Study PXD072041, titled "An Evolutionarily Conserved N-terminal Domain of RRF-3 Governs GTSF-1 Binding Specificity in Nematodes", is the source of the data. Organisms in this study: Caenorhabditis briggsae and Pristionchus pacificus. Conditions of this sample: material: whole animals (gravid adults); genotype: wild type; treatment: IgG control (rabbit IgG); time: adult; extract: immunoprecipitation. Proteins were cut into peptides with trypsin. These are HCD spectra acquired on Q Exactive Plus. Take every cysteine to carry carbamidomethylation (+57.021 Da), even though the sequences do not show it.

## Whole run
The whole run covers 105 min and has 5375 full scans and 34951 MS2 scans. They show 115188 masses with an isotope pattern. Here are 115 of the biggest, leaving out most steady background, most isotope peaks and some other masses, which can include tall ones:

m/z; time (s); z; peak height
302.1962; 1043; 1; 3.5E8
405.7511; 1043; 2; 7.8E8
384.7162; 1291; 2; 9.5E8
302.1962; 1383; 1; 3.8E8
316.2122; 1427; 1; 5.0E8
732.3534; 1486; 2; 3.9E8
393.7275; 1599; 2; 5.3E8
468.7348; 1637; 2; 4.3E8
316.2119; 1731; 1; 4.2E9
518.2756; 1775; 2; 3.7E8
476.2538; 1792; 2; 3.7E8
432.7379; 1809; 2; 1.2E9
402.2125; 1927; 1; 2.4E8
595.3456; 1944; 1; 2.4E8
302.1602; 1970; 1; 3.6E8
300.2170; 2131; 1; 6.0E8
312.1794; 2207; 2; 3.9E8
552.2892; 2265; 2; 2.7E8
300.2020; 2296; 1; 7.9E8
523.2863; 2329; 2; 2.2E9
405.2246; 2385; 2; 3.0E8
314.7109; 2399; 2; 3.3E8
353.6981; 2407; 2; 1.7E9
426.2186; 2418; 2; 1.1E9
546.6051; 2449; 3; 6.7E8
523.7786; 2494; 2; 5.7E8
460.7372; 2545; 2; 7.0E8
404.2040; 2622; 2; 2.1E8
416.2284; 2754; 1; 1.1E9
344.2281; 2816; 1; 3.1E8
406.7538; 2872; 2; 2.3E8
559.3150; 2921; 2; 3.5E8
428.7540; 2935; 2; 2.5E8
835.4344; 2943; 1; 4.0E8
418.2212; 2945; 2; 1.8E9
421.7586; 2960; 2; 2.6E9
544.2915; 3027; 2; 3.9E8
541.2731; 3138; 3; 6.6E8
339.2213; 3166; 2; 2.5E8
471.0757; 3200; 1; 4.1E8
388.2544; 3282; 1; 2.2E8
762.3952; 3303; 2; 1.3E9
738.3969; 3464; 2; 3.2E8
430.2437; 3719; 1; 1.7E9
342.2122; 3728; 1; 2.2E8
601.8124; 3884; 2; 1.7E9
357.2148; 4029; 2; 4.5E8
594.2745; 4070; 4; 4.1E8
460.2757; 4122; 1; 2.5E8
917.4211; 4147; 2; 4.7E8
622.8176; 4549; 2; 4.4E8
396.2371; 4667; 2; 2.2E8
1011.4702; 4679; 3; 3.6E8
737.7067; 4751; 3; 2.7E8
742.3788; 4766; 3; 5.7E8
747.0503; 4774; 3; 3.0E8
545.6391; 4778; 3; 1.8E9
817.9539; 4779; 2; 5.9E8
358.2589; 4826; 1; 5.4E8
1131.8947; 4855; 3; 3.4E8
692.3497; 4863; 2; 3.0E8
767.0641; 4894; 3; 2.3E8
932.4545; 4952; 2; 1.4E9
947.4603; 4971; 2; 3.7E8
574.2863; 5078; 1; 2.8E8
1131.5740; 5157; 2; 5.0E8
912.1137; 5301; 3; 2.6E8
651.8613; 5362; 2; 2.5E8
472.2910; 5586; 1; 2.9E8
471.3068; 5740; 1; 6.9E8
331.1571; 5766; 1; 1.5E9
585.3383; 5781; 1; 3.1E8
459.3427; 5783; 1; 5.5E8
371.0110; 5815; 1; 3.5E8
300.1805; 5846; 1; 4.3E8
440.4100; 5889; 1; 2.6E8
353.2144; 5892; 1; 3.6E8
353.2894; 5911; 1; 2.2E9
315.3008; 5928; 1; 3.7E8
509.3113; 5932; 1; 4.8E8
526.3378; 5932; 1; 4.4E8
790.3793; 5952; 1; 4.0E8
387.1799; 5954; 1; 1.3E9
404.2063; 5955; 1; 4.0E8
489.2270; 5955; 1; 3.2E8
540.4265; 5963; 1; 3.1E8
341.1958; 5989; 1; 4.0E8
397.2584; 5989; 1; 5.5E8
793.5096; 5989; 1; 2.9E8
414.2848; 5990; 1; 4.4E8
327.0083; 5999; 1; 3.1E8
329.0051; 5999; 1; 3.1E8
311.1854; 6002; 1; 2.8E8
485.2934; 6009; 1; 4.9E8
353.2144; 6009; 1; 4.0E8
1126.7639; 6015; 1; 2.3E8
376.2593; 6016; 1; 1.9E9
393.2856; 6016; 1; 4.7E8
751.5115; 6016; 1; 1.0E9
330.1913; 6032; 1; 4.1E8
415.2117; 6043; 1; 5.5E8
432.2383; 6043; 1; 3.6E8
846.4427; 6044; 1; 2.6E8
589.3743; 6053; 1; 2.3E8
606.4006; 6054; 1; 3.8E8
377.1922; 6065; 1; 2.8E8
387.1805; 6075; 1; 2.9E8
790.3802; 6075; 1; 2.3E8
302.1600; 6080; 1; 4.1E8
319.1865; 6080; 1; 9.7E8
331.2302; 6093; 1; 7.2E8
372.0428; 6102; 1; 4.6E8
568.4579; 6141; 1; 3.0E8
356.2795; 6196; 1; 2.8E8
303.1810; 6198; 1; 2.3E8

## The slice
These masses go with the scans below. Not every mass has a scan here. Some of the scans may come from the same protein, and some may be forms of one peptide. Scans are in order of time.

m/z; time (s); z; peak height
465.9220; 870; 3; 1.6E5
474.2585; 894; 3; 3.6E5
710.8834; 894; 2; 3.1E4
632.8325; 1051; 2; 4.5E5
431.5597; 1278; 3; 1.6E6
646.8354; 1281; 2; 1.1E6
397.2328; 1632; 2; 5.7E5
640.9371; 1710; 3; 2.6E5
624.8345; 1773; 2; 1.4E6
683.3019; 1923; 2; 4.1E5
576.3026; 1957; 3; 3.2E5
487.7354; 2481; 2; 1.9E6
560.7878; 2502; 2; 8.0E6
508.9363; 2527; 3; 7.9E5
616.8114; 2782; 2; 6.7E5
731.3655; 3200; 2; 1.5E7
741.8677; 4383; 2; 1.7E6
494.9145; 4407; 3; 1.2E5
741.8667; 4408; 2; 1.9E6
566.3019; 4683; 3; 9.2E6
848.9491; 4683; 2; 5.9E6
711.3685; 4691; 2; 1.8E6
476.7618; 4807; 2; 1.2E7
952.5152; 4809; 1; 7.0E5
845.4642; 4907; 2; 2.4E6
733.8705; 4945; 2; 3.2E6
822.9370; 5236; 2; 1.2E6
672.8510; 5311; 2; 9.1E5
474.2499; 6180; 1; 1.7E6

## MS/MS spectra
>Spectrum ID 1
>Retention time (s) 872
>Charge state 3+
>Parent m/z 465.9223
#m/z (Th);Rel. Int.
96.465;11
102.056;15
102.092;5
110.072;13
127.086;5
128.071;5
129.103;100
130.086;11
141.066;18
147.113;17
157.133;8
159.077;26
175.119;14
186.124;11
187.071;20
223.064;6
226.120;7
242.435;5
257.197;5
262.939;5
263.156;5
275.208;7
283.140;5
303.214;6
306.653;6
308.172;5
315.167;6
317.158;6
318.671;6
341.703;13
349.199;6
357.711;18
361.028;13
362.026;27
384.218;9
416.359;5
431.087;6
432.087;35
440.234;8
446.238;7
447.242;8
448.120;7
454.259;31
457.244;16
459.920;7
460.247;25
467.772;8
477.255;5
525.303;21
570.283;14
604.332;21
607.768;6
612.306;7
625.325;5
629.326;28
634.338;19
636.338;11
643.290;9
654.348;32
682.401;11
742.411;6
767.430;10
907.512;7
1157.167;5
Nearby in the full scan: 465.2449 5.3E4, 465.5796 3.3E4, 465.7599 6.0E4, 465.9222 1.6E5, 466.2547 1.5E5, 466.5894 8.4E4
Candidate: unknown

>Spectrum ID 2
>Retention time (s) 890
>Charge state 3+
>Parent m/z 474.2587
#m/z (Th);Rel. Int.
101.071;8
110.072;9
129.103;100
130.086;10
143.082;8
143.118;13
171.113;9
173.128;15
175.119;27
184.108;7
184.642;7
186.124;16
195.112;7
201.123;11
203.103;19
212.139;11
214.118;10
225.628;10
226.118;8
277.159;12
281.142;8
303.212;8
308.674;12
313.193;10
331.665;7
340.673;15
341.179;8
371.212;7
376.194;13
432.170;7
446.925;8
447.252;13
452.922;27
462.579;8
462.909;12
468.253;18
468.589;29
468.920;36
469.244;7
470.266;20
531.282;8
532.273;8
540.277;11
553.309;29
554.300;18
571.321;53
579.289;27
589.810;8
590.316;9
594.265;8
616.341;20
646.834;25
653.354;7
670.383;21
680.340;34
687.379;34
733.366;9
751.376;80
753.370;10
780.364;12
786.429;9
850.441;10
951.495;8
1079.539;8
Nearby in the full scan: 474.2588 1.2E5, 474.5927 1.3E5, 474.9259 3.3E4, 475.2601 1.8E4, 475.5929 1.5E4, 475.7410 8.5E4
Candidate: KNVQTVATEM[Oxidation]KR 0.99
Protein: ATP synthase subunit b (WBGene00089743, A0A454Y653, Pristionchus pacificus)
Peak identities:
m/z 101.071: immonium Q
m/z 143.118: int. VA-CO
m/z 171.113: int. VA
m/z 173.128: int. TV-CO
m/z 175.119: y1
m/z 186.124: int. NV-CO
m/z 201.123: int. TV
m/z 214.118: int. NV
m/z 225.628: y3 2+
m/z 226.118: b2-NH3
m/z 277.159: b5-H2O 2+
m/z 281.142: y4-H2O 2+
m/z 303.212: y2
m/z 308.674: y5-CH4SO 2+
m/z 331.665: y5-H2O 2+
m/z 340.673: y5 2+
m/z 371.212: b7 2+
m/z 376.194: y6 2+
m/z 452.922: p-CH4SO 3+
m/z 468.253: p-H2O 3+
m/z 468.589: p-NH3 3+
m/z 468.920: p-NH3 3+ M+1
m/z 470.266: b4
m/z 531.282: y9-H2O 2+
m/z 540.277: y9 2+
m/z 553.309: b5-H2O
m/z 554.300: b5-NH3
m/z 571.321: b5
m/z 579.289: y4
m/z 589.810: y10 2+
m/z 590.316: y10 2+ M+1
m/z 616.341: y5-CH4SO
m/z 646.834: y11 2+
m/z 653.354: b6-NH3
m/z 670.383: b6
m/z 680.340: y5
m/z 687.379: y6-CH4SO
m/z 733.366: y6-H2O
m/z 751.376: y6
m/z 850.441: y7
m/z 951.495: y8
m/z 1079.539: y9

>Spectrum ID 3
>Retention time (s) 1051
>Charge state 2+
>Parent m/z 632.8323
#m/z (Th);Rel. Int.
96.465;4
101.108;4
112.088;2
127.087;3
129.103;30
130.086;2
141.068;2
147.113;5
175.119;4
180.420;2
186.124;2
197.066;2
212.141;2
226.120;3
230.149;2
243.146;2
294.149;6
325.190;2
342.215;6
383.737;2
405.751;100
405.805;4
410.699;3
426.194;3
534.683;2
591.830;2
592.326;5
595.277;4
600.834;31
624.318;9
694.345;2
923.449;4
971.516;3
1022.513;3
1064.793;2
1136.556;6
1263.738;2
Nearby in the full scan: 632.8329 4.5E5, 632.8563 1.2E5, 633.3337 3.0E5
Compared with scan 2, the neutral mass is about 156.10 Da lighter. Moved by the same mass: scan 2's y2 to 147.113 (y1 here), y6 to 595.277 (y5 here), y7 to 694.345 (y6 here), y9 to 923.449 (y8 here).
Candidate: KNVQTVATEM[Oxidation]K 0.99
Protein: ATP synthase subunit b (WBGene00089743, A0A454Y653, Pristionchus pacificus)
Peak identities:
m/z 101.108: a1
m/z 129.103: y1-H2O
m/z 130.086: y1-NH3
m/z 147.113: y1
m/z 226.120: b2-NH3
m/z 230.149: y2-CH4SO
m/z 243.146: b2
m/z 294.149: y2
m/z 325.190: b3-NH3
m/z 342.215: b3
m/z 595.277: y5
m/z 600.834: p-CH4SO 2+
m/z 624.318: p-NH3 2+
m/z 694.345: y6
m/z 923.449: y8
m/z 971.516: b9
m/z 1022.513: y9
m/z 1136.556: y10

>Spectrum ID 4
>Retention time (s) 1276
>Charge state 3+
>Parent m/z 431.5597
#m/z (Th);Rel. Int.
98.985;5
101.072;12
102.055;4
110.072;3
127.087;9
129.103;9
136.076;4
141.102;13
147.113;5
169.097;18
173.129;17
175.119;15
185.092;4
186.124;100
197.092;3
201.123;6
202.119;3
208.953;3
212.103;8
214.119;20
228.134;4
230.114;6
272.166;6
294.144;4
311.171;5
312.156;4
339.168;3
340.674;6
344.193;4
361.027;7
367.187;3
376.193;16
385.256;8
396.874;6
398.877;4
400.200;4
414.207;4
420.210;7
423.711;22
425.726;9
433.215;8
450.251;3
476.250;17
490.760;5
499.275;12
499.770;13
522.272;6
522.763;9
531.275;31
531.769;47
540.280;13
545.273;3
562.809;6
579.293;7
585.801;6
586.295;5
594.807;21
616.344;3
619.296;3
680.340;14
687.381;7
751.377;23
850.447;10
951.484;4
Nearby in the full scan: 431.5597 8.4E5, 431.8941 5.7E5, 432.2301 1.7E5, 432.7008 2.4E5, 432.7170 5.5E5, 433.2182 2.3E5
Compared with scan 2, this peptide measures about 128.10 Da lighter. The peaks in common include that scan's y1, y4, y5, y5 2+, y6, y6 2+, y7 and y9 2+.
Candidate: NVQTVATEM[Oxidation]KR 0.99
Protein: ATP synthase subunit b (WBGene00089743, A0A454Y653, Pristionchus pacificus)
Peak identities:
m/z 101.072: immonium Q
m/z 102.055: immonium E
m/z 173.129: int. TV-CO
m/z 175.119: y1
m/z 186.124: a2
m/z 197.092: b2-NH3
m/z 201.123: int. TV
m/z 202.119: int. QT-CO
m/z 212.103: int. QT-H2O
m/z 214.119: b2
m/z 228.134: int. VQ
m/z 230.114: int. QT
m/z 340.674: y5 2+
m/z 344.193: y6-CH4SO 2+
m/z 367.187: y6-H2O 2+
m/z 376.193: y6 2+
m/z 425.726: y7 2+
m/z 450.251: y3
m/z 476.250: y8 2+
m/z 531.275: y9-H2O 2+
m/z 531.769: y9-NH3 2+
m/z 540.280: y9 2+
m/z 579.293: y4
m/z 616.344: y5-CH4SO
m/z 680.340: y5
m/z 687.381: y6-CH4SO
m/z 751.377: y6
m/z 850.447: y7

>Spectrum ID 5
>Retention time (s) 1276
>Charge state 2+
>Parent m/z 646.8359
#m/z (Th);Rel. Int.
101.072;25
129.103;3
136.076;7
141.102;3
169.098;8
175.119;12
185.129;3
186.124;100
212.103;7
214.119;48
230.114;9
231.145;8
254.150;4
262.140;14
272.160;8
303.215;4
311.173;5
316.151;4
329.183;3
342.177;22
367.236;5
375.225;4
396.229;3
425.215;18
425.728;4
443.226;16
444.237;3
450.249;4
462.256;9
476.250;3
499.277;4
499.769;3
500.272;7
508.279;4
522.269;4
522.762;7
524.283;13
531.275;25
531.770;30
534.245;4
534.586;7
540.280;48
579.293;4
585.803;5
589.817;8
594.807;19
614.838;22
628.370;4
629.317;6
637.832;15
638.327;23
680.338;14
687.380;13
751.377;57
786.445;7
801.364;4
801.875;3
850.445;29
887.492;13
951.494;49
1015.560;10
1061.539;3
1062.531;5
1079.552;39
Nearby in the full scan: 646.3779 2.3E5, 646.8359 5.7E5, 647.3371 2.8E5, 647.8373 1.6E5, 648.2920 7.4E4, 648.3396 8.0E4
Same neutral mass as scan 4, at another charge and at about the same time. The peaks in common include scan 4's y3, y4, y5, y6, y7, y7 2+, y8 2+ and y9 2+.
Candidate: NVQTVATEM[Oxidation]KR 0.99
Protein: ATP synthase subunit b (WBGene00089743, A0A454Y653, Pristionchus pacificus)
Peak identities:
m/z 101.072: immonium Q
m/z 175.119: y1
m/z 186.124: a2
m/z 212.103: int. QT-H2O
m/z 214.119: b2
m/z 230.114: int. QT
m/z 254.150: int. TVA-H2O
m/z 272.160: int. TVA
m/z 303.215: y2
m/z 311.173: int. VQT-H2O
m/z 329.183: int. VQT
m/z 342.177: b3
m/z 425.215: b4-H2O
m/z 425.728: y7 2+
m/z 443.226: b4
m/z 450.249: y3
m/z 476.250: y8 2+
m/z 508.279: y9-CH4SO 2+
m/z 524.283: b5-H2O
m/z 531.275: y9-H2O 2+
m/z 531.770: y9-NH3 2+
m/z 540.280: y9 2+
m/z 579.293: y4
m/z 589.817: y10 2+
m/z 614.838: p-CH4SO 2+
m/z 637.832: p-H2O 2+
m/z 638.327: p-NH3 2+
m/z 680.338: y5
m/z 687.380: y6-CH4SO
m/z 751.377: y6
m/z 786.445: y7-CH4SO
m/z 850.445: y7
m/z 887.492: y8-CH4SO
m/z 951.494: y8
m/z 1015.560: y9-CH4SO
m/z 1061.539: y9-H2O
m/z 1062.531: y9-NH3
m/z 1079.552: y9

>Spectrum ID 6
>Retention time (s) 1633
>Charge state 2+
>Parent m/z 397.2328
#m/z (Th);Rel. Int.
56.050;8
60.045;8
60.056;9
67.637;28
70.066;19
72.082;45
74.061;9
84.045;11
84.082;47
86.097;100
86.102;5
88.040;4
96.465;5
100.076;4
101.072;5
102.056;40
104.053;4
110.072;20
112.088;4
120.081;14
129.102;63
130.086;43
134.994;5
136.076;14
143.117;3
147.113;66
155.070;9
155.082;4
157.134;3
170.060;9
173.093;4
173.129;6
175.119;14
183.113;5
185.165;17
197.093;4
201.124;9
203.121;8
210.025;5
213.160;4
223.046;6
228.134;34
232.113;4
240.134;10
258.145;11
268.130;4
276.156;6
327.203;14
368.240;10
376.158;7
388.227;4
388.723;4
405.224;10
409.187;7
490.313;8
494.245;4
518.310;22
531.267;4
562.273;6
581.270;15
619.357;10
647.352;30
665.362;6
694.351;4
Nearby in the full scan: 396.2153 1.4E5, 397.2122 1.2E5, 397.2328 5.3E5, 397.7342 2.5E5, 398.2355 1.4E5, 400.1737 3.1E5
Candidate: not identified

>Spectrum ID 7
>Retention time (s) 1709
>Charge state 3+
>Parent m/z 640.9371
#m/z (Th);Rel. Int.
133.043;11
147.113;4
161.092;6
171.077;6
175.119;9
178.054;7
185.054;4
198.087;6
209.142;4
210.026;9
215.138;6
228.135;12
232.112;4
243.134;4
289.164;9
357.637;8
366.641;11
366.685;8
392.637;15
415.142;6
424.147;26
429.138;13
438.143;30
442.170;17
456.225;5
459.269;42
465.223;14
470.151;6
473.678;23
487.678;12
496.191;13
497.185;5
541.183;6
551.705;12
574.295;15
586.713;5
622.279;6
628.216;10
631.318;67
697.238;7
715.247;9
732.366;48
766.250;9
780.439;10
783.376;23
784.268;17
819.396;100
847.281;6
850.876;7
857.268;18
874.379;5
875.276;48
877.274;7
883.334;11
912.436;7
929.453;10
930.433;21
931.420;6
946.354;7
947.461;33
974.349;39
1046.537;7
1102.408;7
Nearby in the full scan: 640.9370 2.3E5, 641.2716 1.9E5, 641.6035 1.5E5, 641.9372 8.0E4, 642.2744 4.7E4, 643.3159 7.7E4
Candidate: unknown

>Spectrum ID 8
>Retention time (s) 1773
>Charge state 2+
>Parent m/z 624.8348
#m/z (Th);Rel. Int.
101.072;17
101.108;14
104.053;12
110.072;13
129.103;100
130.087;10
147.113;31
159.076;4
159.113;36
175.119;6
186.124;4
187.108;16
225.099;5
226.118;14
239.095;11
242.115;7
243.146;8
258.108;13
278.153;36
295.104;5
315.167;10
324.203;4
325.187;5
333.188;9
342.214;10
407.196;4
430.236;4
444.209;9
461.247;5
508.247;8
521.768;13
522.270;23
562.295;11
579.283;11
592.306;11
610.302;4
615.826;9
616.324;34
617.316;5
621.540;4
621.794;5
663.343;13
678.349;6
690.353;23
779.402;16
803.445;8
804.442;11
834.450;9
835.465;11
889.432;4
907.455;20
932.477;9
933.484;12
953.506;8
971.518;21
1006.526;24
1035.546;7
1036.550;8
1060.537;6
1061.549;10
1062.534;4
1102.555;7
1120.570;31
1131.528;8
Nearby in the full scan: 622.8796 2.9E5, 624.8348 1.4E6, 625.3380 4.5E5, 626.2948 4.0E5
Against scan 3, the neutral mass is about 16.00 Da lighter. Shared peaks include that scan's b2, b3, b9 and y1. Moved by the same mass: scan 3's y2 to 278.153, y5 to 579.283, y6 to 678.349, y8 to 907.455, y9 to 1006.526.
Candidate: KNVQTVATEMK 0.99
Protein: ATP synthase subunit b (WBGene00089743, A0A454Y653, Pristionchus pacificus)
Peak identities:
m/z 101.072: immonium Q
m/z 101.108: a1
m/z 104.053: immonium M
m/z 129.103: y1-H2O
m/z 130.087: y1-NH3
m/z 147.113: y1
m/z 226.118: b2-NH3
m/z 243.146: b2
m/z 278.153: y2
m/z 324.203: b3-H2O
m/z 325.187: b3-NH3
m/z 342.214: b3
m/z 407.196: y3
m/z 508.247: y4
m/z 579.283: y5
m/z 615.826: p-H2O 2+
m/z 616.324: p-NH3 2+
m/z 678.349: y6
m/z 779.402: y7
m/z 907.455: y8
m/z 953.506: b9-H2O
m/z 971.518: b9
m/z 1006.526: y9
m/z 1102.555: b10
m/z 1120.570: y10

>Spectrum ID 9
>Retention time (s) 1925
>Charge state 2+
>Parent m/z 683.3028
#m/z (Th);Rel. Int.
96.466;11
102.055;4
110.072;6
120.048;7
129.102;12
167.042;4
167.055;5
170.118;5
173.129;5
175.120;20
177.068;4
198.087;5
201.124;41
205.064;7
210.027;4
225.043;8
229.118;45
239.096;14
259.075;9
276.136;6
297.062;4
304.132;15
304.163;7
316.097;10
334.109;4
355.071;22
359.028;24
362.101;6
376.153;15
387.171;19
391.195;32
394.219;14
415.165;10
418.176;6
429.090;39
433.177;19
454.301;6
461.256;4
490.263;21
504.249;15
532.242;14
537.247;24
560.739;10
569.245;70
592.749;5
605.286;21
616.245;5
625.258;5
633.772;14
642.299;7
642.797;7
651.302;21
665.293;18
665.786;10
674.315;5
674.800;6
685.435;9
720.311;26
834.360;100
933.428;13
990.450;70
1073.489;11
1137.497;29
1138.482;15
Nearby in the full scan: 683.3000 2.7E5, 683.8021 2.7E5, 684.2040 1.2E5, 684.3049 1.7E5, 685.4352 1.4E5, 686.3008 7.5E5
Candidate: VEM[Oxidation]GVNDDVSER 0.99
Protein: Thioredoxin (WBGene00100299, A0A8R1UAI3, Pristionchus pacificus)
Peak identities:
m/z 102.055: immonium E
m/z 175.120: y1
m/z 177.068: int. M[Oxidation]G-CO
m/z 201.124: a2
m/z 205.064: int. M[Oxidation]G
m/z 229.118: b2
m/z 304.132: int. M[Oxidation]GV
m/z 304.163: y2
m/z 316.097: int. EM[Oxidation]G-H2O
m/z 334.109: int. EM[Oxidation]G
m/z 376.153: b3
m/z 391.195: y3
m/z 415.165: b4-H2O
m/z 418.176: int. M[Oxidation]GVN
m/z 433.177: b4
m/z 490.263: y4
m/z 504.249: a5
m/z 532.242: b5
m/z 537.247: y10-CH4SO 2+
m/z 560.739: y10-NH3 2+
m/z 569.245: y10 2+
m/z 605.286: y5
m/z 625.258: y11-NH3 2+
m/z 633.772: y11 2+
m/z 651.302: p-CH4SO 2+
m/z 674.800: p-NH3 2+
m/z 720.311: y6
m/z 834.360: y7
m/z 933.428: y8
m/z 990.450: y9
m/z 1073.489: y10-CH4SO
m/z 1137.497: y10

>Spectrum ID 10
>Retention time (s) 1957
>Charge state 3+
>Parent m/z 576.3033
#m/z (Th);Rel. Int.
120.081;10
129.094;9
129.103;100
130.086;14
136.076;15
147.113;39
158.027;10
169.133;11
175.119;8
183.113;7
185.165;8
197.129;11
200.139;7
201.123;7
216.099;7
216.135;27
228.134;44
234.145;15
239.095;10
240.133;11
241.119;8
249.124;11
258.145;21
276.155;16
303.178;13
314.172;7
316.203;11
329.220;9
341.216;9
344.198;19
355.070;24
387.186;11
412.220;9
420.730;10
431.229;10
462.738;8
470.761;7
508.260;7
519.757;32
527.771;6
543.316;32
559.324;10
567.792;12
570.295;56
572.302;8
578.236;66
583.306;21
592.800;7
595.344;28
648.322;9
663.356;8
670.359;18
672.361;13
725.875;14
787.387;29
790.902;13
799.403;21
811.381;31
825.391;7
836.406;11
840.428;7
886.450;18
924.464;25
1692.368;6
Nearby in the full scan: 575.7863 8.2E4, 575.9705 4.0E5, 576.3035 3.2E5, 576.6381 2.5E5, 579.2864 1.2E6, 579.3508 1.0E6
Candidate: KEEPVKEVDEPVAEK as its M+1 isotope 0.99
Protein: Thioredoxin (WBGene00100299, A0A8R1UAI3, Pristionchus pacificus)
Peak identities:
m/z 129.103: y1-H2O
m/z 130.086: y1-NH3
m/z 147.113: y1
m/z 240.133: b2-H2O
m/z 241.119: b2-NH3
m/z 258.145: b2
m/z 276.155: y2
m/z 387.186: b3
m/z 412.220: b7-NH3 2+
m/z 420.730: b7 2+
m/z 508.260: y9 2+
m/z 527.771: b9 2+
m/z 543.316: y5
m/z 570.295: p-NH3 3+
m/z 572.302: y10 2+
m/z 583.306: b5
m/z 670.359: y12 2+
m/z 672.361: y6
m/z 725.875: b13 2+
m/z 787.387: y7
m/z 790.902: y14-NH3 2+
m/z 799.403: y14 2+
m/z 886.450: y8

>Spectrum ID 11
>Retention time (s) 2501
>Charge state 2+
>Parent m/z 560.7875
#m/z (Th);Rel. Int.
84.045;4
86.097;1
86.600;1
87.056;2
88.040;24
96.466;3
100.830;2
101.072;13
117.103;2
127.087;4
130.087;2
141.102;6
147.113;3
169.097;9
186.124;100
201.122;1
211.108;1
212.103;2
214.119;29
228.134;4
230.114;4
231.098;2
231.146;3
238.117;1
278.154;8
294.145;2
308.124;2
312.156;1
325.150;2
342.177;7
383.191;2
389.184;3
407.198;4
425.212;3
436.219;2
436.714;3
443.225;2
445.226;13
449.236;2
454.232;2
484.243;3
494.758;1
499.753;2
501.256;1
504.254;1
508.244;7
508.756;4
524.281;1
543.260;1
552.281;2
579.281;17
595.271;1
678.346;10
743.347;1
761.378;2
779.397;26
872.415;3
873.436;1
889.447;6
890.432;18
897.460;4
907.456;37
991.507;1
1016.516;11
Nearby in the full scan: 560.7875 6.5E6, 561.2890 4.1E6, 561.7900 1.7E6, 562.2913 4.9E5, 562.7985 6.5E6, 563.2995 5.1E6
Compared with scan 8, the neutral mass is about 128.09 Da lighter. Recurring here: that scan's y1, y2, y3, y4, y5, y6, y7 and y8. Shifted by that mass: that scan's b3 to 214.119 (b2 here).
Candidate: NVQTVATEMK 0.99
Protein: ATP synthase subunit b (WBGene00089743, A0A454Y653, Pristionchus pacificus)
Peak identities:
m/z 84.045: immonium E-H2O
m/z 87.056: a1
m/z 101.072: immonium Q
m/z 130.087: y1-NH3
m/z 147.113: y1
m/z 186.124: a2
m/z 201.122: int. TV
m/z 212.103: int. QT-H2O
m/z 214.119: b2
m/z 228.134: int. VQ
m/z 230.114: int. QT
m/z 231.098: int. TE
m/z 278.154: y2
m/z 325.150: b3-NH3
m/z 342.177: b3
m/z 389.184: y3-H2O
m/z 407.198: y3
m/z 425.212: b4-H2O
m/z 443.225: b4
m/z 445.226: y8-H2O 2+
m/z 454.232: y8 2+
m/z 494.758: y9-H2O 2+
m/z 508.244: y4
m/z 524.281: b5-H2O
m/z 579.281: y5
m/z 678.346: y6
m/z 779.397: y7
m/z 889.447: y8-H2O
m/z 890.432: y8-NH3
m/z 907.456: y8

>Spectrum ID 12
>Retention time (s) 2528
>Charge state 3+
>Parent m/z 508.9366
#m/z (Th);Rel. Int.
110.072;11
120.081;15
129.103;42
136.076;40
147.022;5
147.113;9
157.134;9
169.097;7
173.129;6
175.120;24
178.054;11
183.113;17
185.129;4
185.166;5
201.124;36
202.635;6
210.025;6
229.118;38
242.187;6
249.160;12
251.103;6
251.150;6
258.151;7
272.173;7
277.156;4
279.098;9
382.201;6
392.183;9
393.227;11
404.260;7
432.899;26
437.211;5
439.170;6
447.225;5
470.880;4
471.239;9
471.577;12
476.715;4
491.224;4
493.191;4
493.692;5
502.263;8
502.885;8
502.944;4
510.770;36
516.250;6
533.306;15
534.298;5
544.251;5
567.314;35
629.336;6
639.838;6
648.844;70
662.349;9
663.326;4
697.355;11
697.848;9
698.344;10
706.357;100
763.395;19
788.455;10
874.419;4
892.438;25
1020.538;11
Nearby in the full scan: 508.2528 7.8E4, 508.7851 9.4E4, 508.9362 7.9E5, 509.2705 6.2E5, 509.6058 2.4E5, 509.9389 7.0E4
Candidate: LDYLKETEETKR 0.99
Protein: ATP synthase subunit b (WBGene00089743, A0A454Y653, Pristionchus pacificus)
Peak identities:
m/z 136.076: immonium Y
m/z 175.120: y1
m/z 201.124: a2
m/z 202.635: y3 2+
m/z 229.118: b2
m/z 242.187: int. LK
m/z 249.160: int. YL-CO
m/z 251.103: int. DY-CO
m/z 258.151: y4-H2O 2+
m/z 277.156: int. YL
m/z 279.098: int. DY
m/z 382.201: y6 2+
m/z 392.183: b3
m/z 404.260: y3
m/z 432.899: y10 3+
m/z 471.239: y11 3+
m/z 471.577: y11 3+ M+1
m/z 510.770: y8 2+
m/z 533.306: y4
m/z 567.314: y9 2+
m/z 639.838: y10-H2O 2+
m/z 648.844: y10 2+
m/z 662.349: y5
m/z 697.355: y11-H2O 2+
m/z 697.848: y11-NH3 2+
m/z 698.344: y11-NH3 2+ M+1
m/z 706.357: y11 2+
m/z 763.395: y6
m/z 892.438: y7
m/z 1020.538: y8

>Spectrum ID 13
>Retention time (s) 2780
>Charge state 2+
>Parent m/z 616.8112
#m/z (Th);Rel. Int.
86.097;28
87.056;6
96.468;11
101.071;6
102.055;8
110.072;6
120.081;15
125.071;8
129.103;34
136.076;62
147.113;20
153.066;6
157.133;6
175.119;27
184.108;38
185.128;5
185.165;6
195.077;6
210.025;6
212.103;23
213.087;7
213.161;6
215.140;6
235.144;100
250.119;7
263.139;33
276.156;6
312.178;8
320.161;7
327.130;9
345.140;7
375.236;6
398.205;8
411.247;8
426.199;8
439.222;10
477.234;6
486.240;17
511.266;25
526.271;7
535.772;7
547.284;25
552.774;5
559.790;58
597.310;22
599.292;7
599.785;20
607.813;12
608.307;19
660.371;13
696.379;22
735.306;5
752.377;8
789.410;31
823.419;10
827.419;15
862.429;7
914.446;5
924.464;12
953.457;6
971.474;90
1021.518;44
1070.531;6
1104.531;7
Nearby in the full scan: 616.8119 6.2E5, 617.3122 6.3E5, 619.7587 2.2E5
Candidate: NPPTADVVYEK 0.98
Protein: Eukaryotic translation initiation factor 5 (WBGene00101890, A0A2A6C1P4, Pristionchus pacificus)
Peak identities:
m/z 87.056: a1
m/z 102.055: immonium E
m/z 129.103: y1-H2O
m/z 136.076: immonium Y
m/z 147.113: y1
m/z 184.108: a2
m/z 195.077: b2-NH3
m/z 212.103: b2
m/z 276.156: y2
m/z 439.222: y3
m/z 477.234: int. DVVY
m/z 511.266: y9 2+
m/z 559.790: y10 2+
m/z 607.813: p-H2O 2+
m/z 608.307: p-NH3 2+
m/z 752.377: y6
m/z 823.419: y7
m/z 924.464: y8
m/z 1021.518: y9

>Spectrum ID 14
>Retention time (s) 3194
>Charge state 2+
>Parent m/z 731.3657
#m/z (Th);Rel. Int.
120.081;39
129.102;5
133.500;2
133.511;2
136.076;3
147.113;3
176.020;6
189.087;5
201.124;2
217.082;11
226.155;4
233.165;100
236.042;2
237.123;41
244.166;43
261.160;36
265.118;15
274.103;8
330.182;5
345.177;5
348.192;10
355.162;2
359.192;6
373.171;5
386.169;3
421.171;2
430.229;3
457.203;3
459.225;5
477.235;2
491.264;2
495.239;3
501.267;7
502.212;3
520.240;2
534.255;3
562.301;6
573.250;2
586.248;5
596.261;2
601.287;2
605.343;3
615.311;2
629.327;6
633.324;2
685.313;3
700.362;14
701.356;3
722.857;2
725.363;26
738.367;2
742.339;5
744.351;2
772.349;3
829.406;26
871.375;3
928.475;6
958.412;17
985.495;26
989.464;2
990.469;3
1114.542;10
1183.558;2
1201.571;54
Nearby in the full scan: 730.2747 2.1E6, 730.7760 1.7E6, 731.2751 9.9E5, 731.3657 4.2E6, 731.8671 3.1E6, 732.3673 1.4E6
Candidate: FISEGVEAQAADPK 0.99
Protein: ATP synthase subunit b (WBGene00089743, A0A454Y653, Pristionchus pacificus)
Peak identities:
m/z 120.081: immonium F
m/z 129.102: y1-H2O
m/z 147.113: y1
m/z 189.087: int. SE-CO
m/z 201.124: int. IS
m/z 217.082: int. SE
m/z 226.155: y2-H2O
m/z 233.165: a2
m/z 244.166: y2
m/z 261.160: b2
m/z 274.103: int. SEG
m/z 330.182: b3-H2O
m/z 348.192: b3
m/z 355.162: int. AADP
m/z 359.192: y3
m/z 373.171: int. SEGV
m/z 386.169: int. QAAD
m/z 430.229: y4
m/z 459.225: b4-H2O
m/z 477.235: b4
m/z 501.267: y5
m/z 534.255: b5
m/z 601.287: y12 2+
m/z 615.311: b6-H2O
m/z 629.327: y6
m/z 633.324: b6
m/z 700.362: y7
m/z 722.857: p-NH3 2+
m/z 744.351: b7-H2O
m/z 829.406: y8
m/z 928.475: y9
m/z 985.495: y10
m/z 1114.542: y11
m/z 1183.558: y12-H2O
m/z 1201.571: y12

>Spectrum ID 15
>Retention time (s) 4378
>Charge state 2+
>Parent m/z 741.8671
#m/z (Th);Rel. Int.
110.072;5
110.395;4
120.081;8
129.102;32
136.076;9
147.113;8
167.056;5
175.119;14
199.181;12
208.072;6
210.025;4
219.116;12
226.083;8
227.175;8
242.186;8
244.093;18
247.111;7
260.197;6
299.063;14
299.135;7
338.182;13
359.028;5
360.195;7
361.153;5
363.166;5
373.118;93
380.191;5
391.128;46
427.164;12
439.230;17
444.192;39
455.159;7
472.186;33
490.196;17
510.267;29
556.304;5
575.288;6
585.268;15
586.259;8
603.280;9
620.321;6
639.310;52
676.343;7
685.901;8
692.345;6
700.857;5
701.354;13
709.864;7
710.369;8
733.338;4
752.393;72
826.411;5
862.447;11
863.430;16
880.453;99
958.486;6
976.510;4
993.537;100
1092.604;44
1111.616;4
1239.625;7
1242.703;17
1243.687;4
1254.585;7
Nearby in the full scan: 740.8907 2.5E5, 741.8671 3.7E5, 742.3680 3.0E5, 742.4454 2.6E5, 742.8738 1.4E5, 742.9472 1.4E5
Candidate: ENM[Oxidation]VLQLEATYR 0.99
Protein: ATP synthase subunit b (WBGene00089743, A0A454Y653, Pristionchus pacificus)
Peak identities:
m/z 136.076: immonium Y
m/z 175.119: y1
m/z 219.116: int. M[Oxidation]V-CO
m/z 226.083: b2-H2O
m/z 244.093: b2
m/z 247.111: int. M[Oxidation]V
m/z 338.182: y2
m/z 360.195: int. M[Oxidation]VL
m/z 361.153: int. NM[Oxidation]V
m/z 373.118: b3-H2O
m/z 391.128: b3
m/z 439.230: y3
m/z 472.186: b4-H2O
m/z 490.196: b4
m/z 510.267: y4
m/z 575.288: a5
m/z 585.268: b5-H2O
m/z 586.259: b5-NH3
m/z 603.280: b5
m/z 620.321: y10 2+
m/z 639.310: y5
m/z 709.864: p-CH4SO 2+
m/z 710.369: p-CH4SO 2+ M+1
m/z 752.393: y6
m/z 826.411: b7-H2O
m/z 862.447: y7-H2O
m/z 863.430: y7-NH3
m/z 880.453: y7
m/z 976.510: y8-NH3
m/z 993.537: y8
m/z 1092.604: y9

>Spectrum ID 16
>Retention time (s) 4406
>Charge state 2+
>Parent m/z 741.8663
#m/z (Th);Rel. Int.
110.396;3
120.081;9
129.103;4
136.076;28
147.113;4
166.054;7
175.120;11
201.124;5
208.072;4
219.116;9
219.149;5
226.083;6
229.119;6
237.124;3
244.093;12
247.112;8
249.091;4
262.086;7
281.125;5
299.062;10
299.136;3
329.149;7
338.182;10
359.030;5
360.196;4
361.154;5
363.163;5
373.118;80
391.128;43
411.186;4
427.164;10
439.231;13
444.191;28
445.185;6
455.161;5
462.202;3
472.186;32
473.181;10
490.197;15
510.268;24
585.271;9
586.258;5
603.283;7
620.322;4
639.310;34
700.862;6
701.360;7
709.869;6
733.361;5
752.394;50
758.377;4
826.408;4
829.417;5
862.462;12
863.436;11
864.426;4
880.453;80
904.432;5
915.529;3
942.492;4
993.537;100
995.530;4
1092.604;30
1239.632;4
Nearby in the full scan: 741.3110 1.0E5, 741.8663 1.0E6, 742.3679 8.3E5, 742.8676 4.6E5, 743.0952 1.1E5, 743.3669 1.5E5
Same precursor as scan 15 and at about the same time. Recurring here: that scan's y3, y4, y5, y6, y7, y8, y9 and y10 2+.
Candidate: ENM[Oxidation]VLQLEATYR 0.99
Protein: ATP synthase subunit b (WBGene00089743, A0A454Y653, Pristionchus pacificus)
Peak identities:
m/z 136.076: immonium Y
m/z 175.120: y1
m/z 219.116: int. M[Oxidation]V-CO
m/z 226.083: b2-H2O
m/z 244.093: b2
m/z 247.112: int. M[Oxidation]V
m/z 262.086: int. NM[Oxidation]
m/z 338.182: y2
m/z 360.196: int. M[Oxidation]VL
m/z 361.154: int. NM[Oxidation]V
m/z 373.118: b3-H2O
m/z 391.128: b3
m/z 439.231: y3
m/z 462.202: a4
m/z 472.186: b4-H2O
m/z 490.197: b4
m/z 510.268: y4
m/z 585.271: b5-H2O
m/z 586.258: b5-NH3
m/z 603.283: b5
m/z 620.322: y10 2+
m/z 639.310: y5
m/z 709.869: p-CH4SO 2+
m/z 752.394: y6
m/z 826.408: b7-H2O
m/z 880.453: y7
m/z 993.537: y8
m/z 1092.604: y9
m/z 1239.632: y10

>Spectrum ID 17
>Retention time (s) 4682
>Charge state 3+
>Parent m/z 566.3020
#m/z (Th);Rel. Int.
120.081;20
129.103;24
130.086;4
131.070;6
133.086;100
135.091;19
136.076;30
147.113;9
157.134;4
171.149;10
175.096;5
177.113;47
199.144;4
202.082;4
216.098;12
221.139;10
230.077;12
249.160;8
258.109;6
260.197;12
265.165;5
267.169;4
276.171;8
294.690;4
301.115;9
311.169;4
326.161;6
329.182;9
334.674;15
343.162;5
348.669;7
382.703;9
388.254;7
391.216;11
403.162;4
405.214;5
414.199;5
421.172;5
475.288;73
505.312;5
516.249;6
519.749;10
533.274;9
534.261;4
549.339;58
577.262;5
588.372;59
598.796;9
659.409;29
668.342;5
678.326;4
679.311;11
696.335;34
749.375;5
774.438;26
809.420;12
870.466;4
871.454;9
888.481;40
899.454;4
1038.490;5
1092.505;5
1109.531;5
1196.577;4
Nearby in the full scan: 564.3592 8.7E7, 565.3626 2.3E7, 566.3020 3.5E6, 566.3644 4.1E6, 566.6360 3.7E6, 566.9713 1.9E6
Candidate: FKEQYINDAISQLK 0.99
Protein: ATP synthase subunit b (WBGene00089743, A0A454Y653, Pristionchus pacificus)
Peak identities:
m/z 120.081: immonium F
m/z 129.103: y1-H2O
m/z 130.086: y1-NH3
m/z 136.076: immonium Y
m/z 147.113: y1
m/z 202.082: int. ND-CO
m/z 216.098: int. SQ
m/z 230.077: int. ND
m/z 258.109: int. EQ
m/z 260.197: y2
m/z 276.171: b2
m/z 294.690: y5 2+
m/z 301.115: int. NDA
m/z 329.182: int. ISQ
m/z 343.162: int. IND
m/z 348.669: b5 2+
m/z 388.254: y3
m/z 403.162: int. EQY-H2O
m/z 405.214: b3
m/z 414.199: int. INDA
m/z 421.172: int. EQY
m/z 475.288: y4
m/z 516.249: b4-NH3
m/z 519.749: b8 2+
m/z 533.274: b4
m/z 588.372: y5
m/z 659.409: y6
m/z 668.342: a5
m/z 678.326: b5-H2O
m/z 679.311: b5-NH3
m/z 696.335: b5
m/z 774.438: y7
m/z 809.420: b6
m/z 870.466: y8-H2O
m/z 871.454: y8-NH3
m/z 888.481: y8
m/z 1038.490: b8
m/z 1092.505: b9-NH3
m/z 1109.531: b9

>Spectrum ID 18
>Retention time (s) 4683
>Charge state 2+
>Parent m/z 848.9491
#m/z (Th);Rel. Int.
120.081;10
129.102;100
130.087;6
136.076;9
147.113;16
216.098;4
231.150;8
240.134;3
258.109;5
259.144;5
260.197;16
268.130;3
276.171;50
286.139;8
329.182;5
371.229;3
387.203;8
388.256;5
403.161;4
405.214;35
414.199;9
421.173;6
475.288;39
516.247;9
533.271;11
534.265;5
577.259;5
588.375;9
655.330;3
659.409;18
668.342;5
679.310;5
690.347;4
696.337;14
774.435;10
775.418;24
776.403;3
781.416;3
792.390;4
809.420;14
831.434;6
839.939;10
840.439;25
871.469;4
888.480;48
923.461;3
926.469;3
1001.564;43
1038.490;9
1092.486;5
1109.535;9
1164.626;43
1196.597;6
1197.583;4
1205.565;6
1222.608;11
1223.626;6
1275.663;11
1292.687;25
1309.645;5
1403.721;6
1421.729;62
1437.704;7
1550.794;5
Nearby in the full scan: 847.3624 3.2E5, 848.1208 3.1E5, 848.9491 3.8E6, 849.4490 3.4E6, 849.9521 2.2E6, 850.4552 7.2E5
Same neutral mass as scan 17, in a different charge state and at about the same time. Recurring here: scan 17's y1, y2, y3, y4, y5, y6, y7 and y8.
Candidate: FKEQYINDAISQLK 0.99
Protein: ATP synthase subunit b (WBGene00089743, A0A454Y653, Pristionchus pacificus)
Peak identities:
m/z 120.081: immonium F
m/z 129.102: y1-H2O
m/z 130.087: y1-NH3
m/z 136.076: immonium Y
m/z 147.113: y1
m/z 216.098: int. SQ
m/z 258.109: int. EQ
m/z 259.144: b2-NH3
m/z 260.197: y2
m/z 276.171: b2
m/z 329.182: int. ISQ
m/z 371.229: y3-NH3
m/z 387.203: b3-H2O
m/z 388.256: y3
m/z 403.161: int. EQY-H2O
m/z 405.214: b3
m/z 414.199: int. INDA
m/z 421.173: int. EQY
m/z 475.288: y4
m/z 516.247: b4-NH3
m/z 533.271: b4
m/z 588.375: y5
m/z 655.330: b11 2+
m/z 659.409: y6
m/z 668.342: a5
m/z 679.310: b5-NH3
m/z 696.337: b5
m/z 774.435: y7
m/z 775.418: y13 2+
m/z 792.390: b6-NH3
m/z 809.420: b6
m/z 839.939: p-H2O 2+
m/z 840.439: p-NH3 2+
m/z 888.480: y8
m/z 923.461: b7
m/z 1001.564: y9
m/z 1038.490: b8
m/z 1109.535: b9
m/z 1164.626: y10
m/z 1222.608: b10
m/z 1275.663: y11-NH3
m/z 1292.687: y11
m/z 1309.645: b11
m/z 1403.721: y12-H2O
m/z 1421.729: y12
m/z 1437.704: b12
m/z 1550.794: b13

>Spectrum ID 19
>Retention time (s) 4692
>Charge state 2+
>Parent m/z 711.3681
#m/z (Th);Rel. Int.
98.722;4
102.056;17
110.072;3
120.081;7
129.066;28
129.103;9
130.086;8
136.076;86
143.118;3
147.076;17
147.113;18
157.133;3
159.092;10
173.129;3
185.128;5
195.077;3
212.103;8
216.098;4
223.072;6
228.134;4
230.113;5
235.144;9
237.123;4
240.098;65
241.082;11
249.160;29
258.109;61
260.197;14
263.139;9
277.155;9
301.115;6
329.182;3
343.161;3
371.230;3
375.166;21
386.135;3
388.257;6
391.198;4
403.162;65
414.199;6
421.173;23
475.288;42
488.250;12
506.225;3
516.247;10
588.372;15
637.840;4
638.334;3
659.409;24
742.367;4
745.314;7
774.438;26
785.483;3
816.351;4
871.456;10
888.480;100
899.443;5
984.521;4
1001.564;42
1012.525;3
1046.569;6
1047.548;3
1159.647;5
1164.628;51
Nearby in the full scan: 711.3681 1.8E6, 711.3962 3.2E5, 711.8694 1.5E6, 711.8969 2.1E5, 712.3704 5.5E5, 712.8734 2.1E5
Compared with scan 18, the neutral mass is about 275.16 Da lighter. Shared peaks include scan 18's y3, y4, y5, y6, y7, y8, y9 and y10. Moved by the same mass: scan 18's b4 to 258.109 (b2 here), b5 to 421.173 (b3 here).
Candidate: EQYINDAISQLK 0.99
Protein: ATP synthase subunit b (WBGene00089743, A0A454Y653, Pristionchus pacificus)
Peak identities:
m/z 102.056: a1
m/z 129.103: y1-H2O
m/z 130.086: y1-NH3
m/z 136.076: immonium Y
m/z 147.113: y1
m/z 157.133: int. AI-CO
m/z 185.128: int. AI
m/z 216.098: int. SQ
m/z 228.134: int. IN
m/z 230.113: a2
m/z 240.098: b2-H2O
m/z 241.082: b2-NH3
m/z 249.160: int. YI-CO
m/z 258.109: b2
m/z 260.197: y2
m/z 277.155: int. YI
m/z 301.115: int. NDA
m/z 329.182: int. ISQ
m/z 343.161: int. IND
m/z 371.230: y3-NH3
m/z 388.257: y3
m/z 391.198: int. YIN
m/z 403.162: b3-H2O
m/z 414.199: int. INDA
m/z 421.173: b3
m/z 475.288: y4
m/z 506.225: int. YIND
m/z 516.247: b4-H2O
m/z 588.372: y5
m/z 637.840: y11-H2O 2+
m/z 638.334: y11-NH3 2+
m/z 659.409: y6
m/z 745.314: b6-H2O
m/z 774.438: y7
m/z 816.351: b7-H2O
m/z 871.456: y8-NH3
m/z 888.480: y8
m/z 1001.564: y9
m/z 1164.628: y10

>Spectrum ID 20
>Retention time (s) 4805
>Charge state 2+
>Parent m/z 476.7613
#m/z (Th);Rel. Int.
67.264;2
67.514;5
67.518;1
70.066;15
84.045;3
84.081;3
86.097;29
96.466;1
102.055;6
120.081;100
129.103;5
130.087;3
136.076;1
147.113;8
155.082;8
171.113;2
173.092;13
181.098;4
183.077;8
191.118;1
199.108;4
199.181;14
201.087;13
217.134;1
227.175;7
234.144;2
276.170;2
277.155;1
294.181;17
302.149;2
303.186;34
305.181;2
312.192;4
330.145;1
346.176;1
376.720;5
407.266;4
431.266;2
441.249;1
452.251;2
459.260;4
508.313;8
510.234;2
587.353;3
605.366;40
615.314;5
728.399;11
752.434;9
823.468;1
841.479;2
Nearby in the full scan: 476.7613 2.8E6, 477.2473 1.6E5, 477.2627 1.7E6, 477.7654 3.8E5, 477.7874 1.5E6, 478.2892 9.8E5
Candidate: EAFPTIFK 0.99
Protein: ATP synthase subunit b (WBGene00089743, A0A454Y653, Pristionchus pacificus)
Peak identities:
m/z 70.066: immonium P
m/z 84.045: immonium E-H2O
m/z 84.081: immonium K-NH3
m/z 86.097: immonium L/I
m/z 102.055: a1
m/z 120.081: immonium F
m/z 129.103: y1-H2O
m/z 130.087: y1-NH3
m/z 147.113: y1
m/z 171.113: int. PT-CO
m/z 173.092: a2
m/z 181.098: int. PT-H2O
m/z 183.077: b2-H2O
m/z 199.108: int. PT
m/z 201.087: b2
m/z 276.170: y2-H2O
m/z 277.155: y2-NH3
m/z 294.181: y2
m/z 303.186: y5 2+
m/z 312.192: int. PTI
m/z 330.145: b3-H2O
m/z 346.176: int. FPT
m/z 376.720: y6 2+
m/z 407.266: y3
m/z 459.260: int. FPTI
m/z 508.313: y4
m/z 587.353: y5-H2O
m/z 605.366: y5
m/z 752.434: y6
m/z 823.468: y7

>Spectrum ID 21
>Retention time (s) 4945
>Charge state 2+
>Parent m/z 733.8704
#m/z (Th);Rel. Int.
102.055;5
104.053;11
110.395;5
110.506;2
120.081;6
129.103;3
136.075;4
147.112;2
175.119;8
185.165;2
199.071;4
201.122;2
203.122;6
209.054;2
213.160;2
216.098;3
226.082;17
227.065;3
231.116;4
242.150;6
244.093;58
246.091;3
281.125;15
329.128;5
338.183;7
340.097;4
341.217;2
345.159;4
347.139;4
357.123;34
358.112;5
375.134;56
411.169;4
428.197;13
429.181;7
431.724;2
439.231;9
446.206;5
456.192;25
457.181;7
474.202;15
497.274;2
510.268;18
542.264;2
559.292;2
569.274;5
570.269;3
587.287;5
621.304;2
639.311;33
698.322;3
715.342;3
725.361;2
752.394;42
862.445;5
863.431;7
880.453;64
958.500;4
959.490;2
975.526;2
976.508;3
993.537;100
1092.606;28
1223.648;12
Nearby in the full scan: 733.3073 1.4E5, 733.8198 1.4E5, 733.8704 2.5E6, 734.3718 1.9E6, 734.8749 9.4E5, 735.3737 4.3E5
Against scan 16, the neutral mass is about 15.99 Da lighter. The peaks in common include that scan's y2, y3, y4, y5, y6, y7, y8 and y9. Shifted by that mass: that scan's b3 to 375.134, b4 to 474.202, b5 to 587.287, y10 to 1223.648.
Candidate: ENMVLQLEATYR 0.99
Protein: ATP synthase subunit b (WBGene00089743, A0A454Y653, Pristionchus pacificus)
Peak identities:
m/z 102.055: a1
m/z 104.053: immonium M
m/z 136.075: immonium Y
m/z 175.119: y1
m/z 185.165: int. VL-CO
m/z 203.122: int. MV-CO
m/z 213.160: int. VL
m/z 216.098: a2
m/z 226.082: b2-H2O
m/z 227.065: b2-NH3
m/z 231.116: int. MV
m/z 242.150: int. LQ
m/z 244.093: b2
m/z 246.091: int. NM
m/z 338.183: y2
m/z 341.217: int. VLQ
m/z 345.159: int. NMV
m/z 347.139: a3
m/z 357.123: b3-H2O
m/z 375.134: b3
m/z 431.724: y7-H2O 2+
m/z 439.231: y3
m/z 446.206: a4
m/z 456.192: b4-H2O
m/z 457.181: b4-NH3
m/z 474.202: b4
m/z 497.274: y8 2+
m/z 510.268: y4
m/z 559.292: a5
m/z 569.274: b5-H2O
m/z 587.287: b5
m/z 621.304: y5-H2O
m/z 639.311: y5
m/z 698.322: b6-NH3
m/z 715.342: b6
m/z 725.361: p-NH3 2+
m/z 752.394: y6
m/z 862.445: y7-H2O
m/z 863.431: y7-NH3
m/z 880.453: y7
m/z 975.526: y8-H2O
m/z 976.508: y8-NH3
m/z 993.537: y8
m/z 1092.606: y9
m/z 1223.648: y10

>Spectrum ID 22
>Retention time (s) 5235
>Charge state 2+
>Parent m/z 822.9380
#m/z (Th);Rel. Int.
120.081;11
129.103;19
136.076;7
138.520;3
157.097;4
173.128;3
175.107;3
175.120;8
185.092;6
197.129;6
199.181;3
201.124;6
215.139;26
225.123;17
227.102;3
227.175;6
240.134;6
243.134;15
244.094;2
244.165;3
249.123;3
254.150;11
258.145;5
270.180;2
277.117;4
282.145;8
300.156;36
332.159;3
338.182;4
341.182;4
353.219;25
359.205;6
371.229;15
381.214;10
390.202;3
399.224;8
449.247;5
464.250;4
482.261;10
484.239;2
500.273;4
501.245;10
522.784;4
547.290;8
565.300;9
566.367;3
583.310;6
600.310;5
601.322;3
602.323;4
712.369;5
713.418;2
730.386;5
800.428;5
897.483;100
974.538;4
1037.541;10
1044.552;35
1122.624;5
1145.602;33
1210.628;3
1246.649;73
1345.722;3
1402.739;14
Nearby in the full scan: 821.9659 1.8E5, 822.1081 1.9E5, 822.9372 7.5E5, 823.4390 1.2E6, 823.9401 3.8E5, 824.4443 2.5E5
Candidate: ELGVTTFPSLVYYR 0.99
Protein: Thioredoxin (WBGene00100299, A0A8R1UAI3, Pristionchus pacificus)
Peak identities:
m/z 120.081: immonium F
m/z 129.103: int. GV-CO
m/z 136.076: immonium Y
m/z 157.097: int. GV
m/z 173.128: int. VT-CO
m/z 175.120: y1
m/z 185.092: int. PS
m/z 201.124: int. VT
m/z 215.139: a2
m/z 225.123: b2-H2O
m/z 240.134: int. GVT-H2O
m/z 243.134: b2
m/z 249.123: int. TF
m/z 258.145: int. GVT
m/z 270.180: int. LGV
m/z 282.145: b3-H2O
m/z 300.156: b3
m/z 332.159: int. FPS
m/z 338.182: y2
m/z 371.229: a4
m/z 381.214: b4-H2O
m/z 399.224: b4
m/z 449.247: y7 2+
m/z 482.261: b5-H2O
m/z 500.273: b5
m/z 501.245: y3
m/z 522.784: y8 2+
m/z 583.310: b6-H2O
m/z 600.310: y4
m/z 601.322: b6
m/z 730.386: b7-H2O
m/z 800.428: y6
m/z 897.483: y7
m/z 1044.552: y8
m/z 1145.602: y9
m/z 1246.649: y10
m/z 1345.722: y11
m/z 1402.739: y12

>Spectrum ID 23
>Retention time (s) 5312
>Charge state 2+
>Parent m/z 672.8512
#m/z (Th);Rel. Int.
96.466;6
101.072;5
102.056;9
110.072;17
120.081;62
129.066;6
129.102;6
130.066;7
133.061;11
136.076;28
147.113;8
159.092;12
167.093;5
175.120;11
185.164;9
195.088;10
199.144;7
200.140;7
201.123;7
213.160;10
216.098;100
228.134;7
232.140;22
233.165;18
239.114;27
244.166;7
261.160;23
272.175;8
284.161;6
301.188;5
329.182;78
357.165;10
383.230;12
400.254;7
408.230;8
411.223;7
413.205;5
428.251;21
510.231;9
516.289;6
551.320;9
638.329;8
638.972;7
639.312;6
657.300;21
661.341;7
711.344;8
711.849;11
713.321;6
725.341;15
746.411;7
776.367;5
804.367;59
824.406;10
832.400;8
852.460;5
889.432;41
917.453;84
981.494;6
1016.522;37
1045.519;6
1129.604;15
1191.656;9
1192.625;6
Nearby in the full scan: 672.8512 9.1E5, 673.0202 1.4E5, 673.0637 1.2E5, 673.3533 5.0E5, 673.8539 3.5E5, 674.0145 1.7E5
Candidate: TNLVIFFYDGR 0.99
Protein: Thioredoxin (WBGene00100299, A0A8R1UAI3, Pristionchus pacificus)
Peak identities:
m/z 120.081: immonium F
m/z 136.076: immonium Y
m/z 175.120: y1
m/z 185.164: int. LV-CO
m/z 200.140: int. NL-CO
m/z 213.160: int. LV
m/z 216.098: b2
m/z 228.134: int. NL
m/z 232.140: y2
m/z 233.165: int. IF-CO
m/z 261.160: int. IF
m/z 301.188: a3
m/z 329.182: b3
m/z 400.254: a4
m/z 408.230: int. IFF
m/z 411.223: b4-NH3
m/z 428.251: b4
m/z 510.231: y4
m/z 657.300: y5
m/z 804.367: y6
m/z 917.453: y7
m/z 1016.522: y8
m/z 1129.604: y9

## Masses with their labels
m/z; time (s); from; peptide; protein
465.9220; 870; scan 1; unknown; -
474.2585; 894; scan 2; KNVQTVATEM[Oxidation]KR; ATP synthase subunit b (A0A454Y653)
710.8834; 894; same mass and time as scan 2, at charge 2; KNVQTVATEM[Oxidation]KR; ATP synthase subunit b (A0A454Y653)
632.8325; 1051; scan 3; KNVQTVATEM[Oxidation]K; ATP synthase subunit b (A0A454Y653)
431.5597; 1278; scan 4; NVQTVATEM[Oxidation]KR; ATP synthase subunit b (A0A454Y653)
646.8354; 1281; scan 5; NVQTVATEM[Oxidation]KR; ATP synthase subunit b (A0A454Y653)
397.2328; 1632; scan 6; unknown; -
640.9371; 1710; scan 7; unknown; -
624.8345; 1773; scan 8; KNVQTVATEMK; ATP synthase subunit b (A0A454Y653)
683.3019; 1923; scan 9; VEM[Oxidation]GVNDDVSER; Thioredoxin (A0A8R1UAI3)
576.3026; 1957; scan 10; KEEPVKEVDEPVAEK as its M+1 isotope; Thioredoxin (A0A8R1UAI3)
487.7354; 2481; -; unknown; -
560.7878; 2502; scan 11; NVQTVATEMK; ATP synthase subunit b (A0A454Y653)
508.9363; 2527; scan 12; LDYLKETEETKR; ATP synthase subunit b (A0A454Y653)
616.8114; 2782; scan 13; NPPTADVVYEK; Eukaryotic translation initiation factor 5 (A0A2A6C1P4)
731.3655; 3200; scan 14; FISEGVEAQAADPK; ATP synthase subunit b (A0A454Y653)
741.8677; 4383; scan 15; ENM[Oxidation]VLQLEATYR; ATP synthase subunit b (A0A454Y653)
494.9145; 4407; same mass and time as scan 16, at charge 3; ENM[Oxidation]VLQLEATYR; ATP synthase subunit b (A0A454Y653)
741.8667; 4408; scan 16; ENM[Oxidation]VLQLEATYR; ATP synthase subunit b (A0A454Y653)
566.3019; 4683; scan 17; FKEQYINDAISQLK; ATP synthase subunit b (A0A454Y653)
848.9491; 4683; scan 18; FKEQYINDAISQLK; ATP synthase subunit b (A0A454Y653)
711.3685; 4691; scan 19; EQYINDAISQLK; ATP synthase subunit b (A0A454Y653)
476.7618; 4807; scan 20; EAFPTIFK; ATP synthase subunit b (A0A454Y653)
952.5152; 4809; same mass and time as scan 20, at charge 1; EAFPTIFK; ATP synthase subunit b (A0A454Y653)
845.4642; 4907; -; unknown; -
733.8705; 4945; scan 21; ENMVLQLEATYR; ATP synthase subunit b (A0A454Y653)
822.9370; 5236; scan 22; ELGVTTFPSLVYYR; Thioredoxin (A0A8R1UAI3)
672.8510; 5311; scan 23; TNLVIFFYDGR; Thioredoxin (A0A8R1UAI3)
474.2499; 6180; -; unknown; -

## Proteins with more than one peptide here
- Scans 2, 3, 4, 5, 8, 11, 12, 14, 15, 16, 17, 18, 19, 20 and 21: 10 peptides of ATP synthase subunit b (WBGene00089743, A0A454Y653, Pristionchus pacificus). These scans cover residues 224-255, 257-268 and 278-305 of its 312 residues.
- Scans 9, 10, 22 and 23: 4 peptides of Thioredoxin (WBGene00100299, A0A8R1UAI3, Pristionchus pacificus). These scans cover residues 29-43, 80-90, 129-142 and 230-241 of its 349 residues.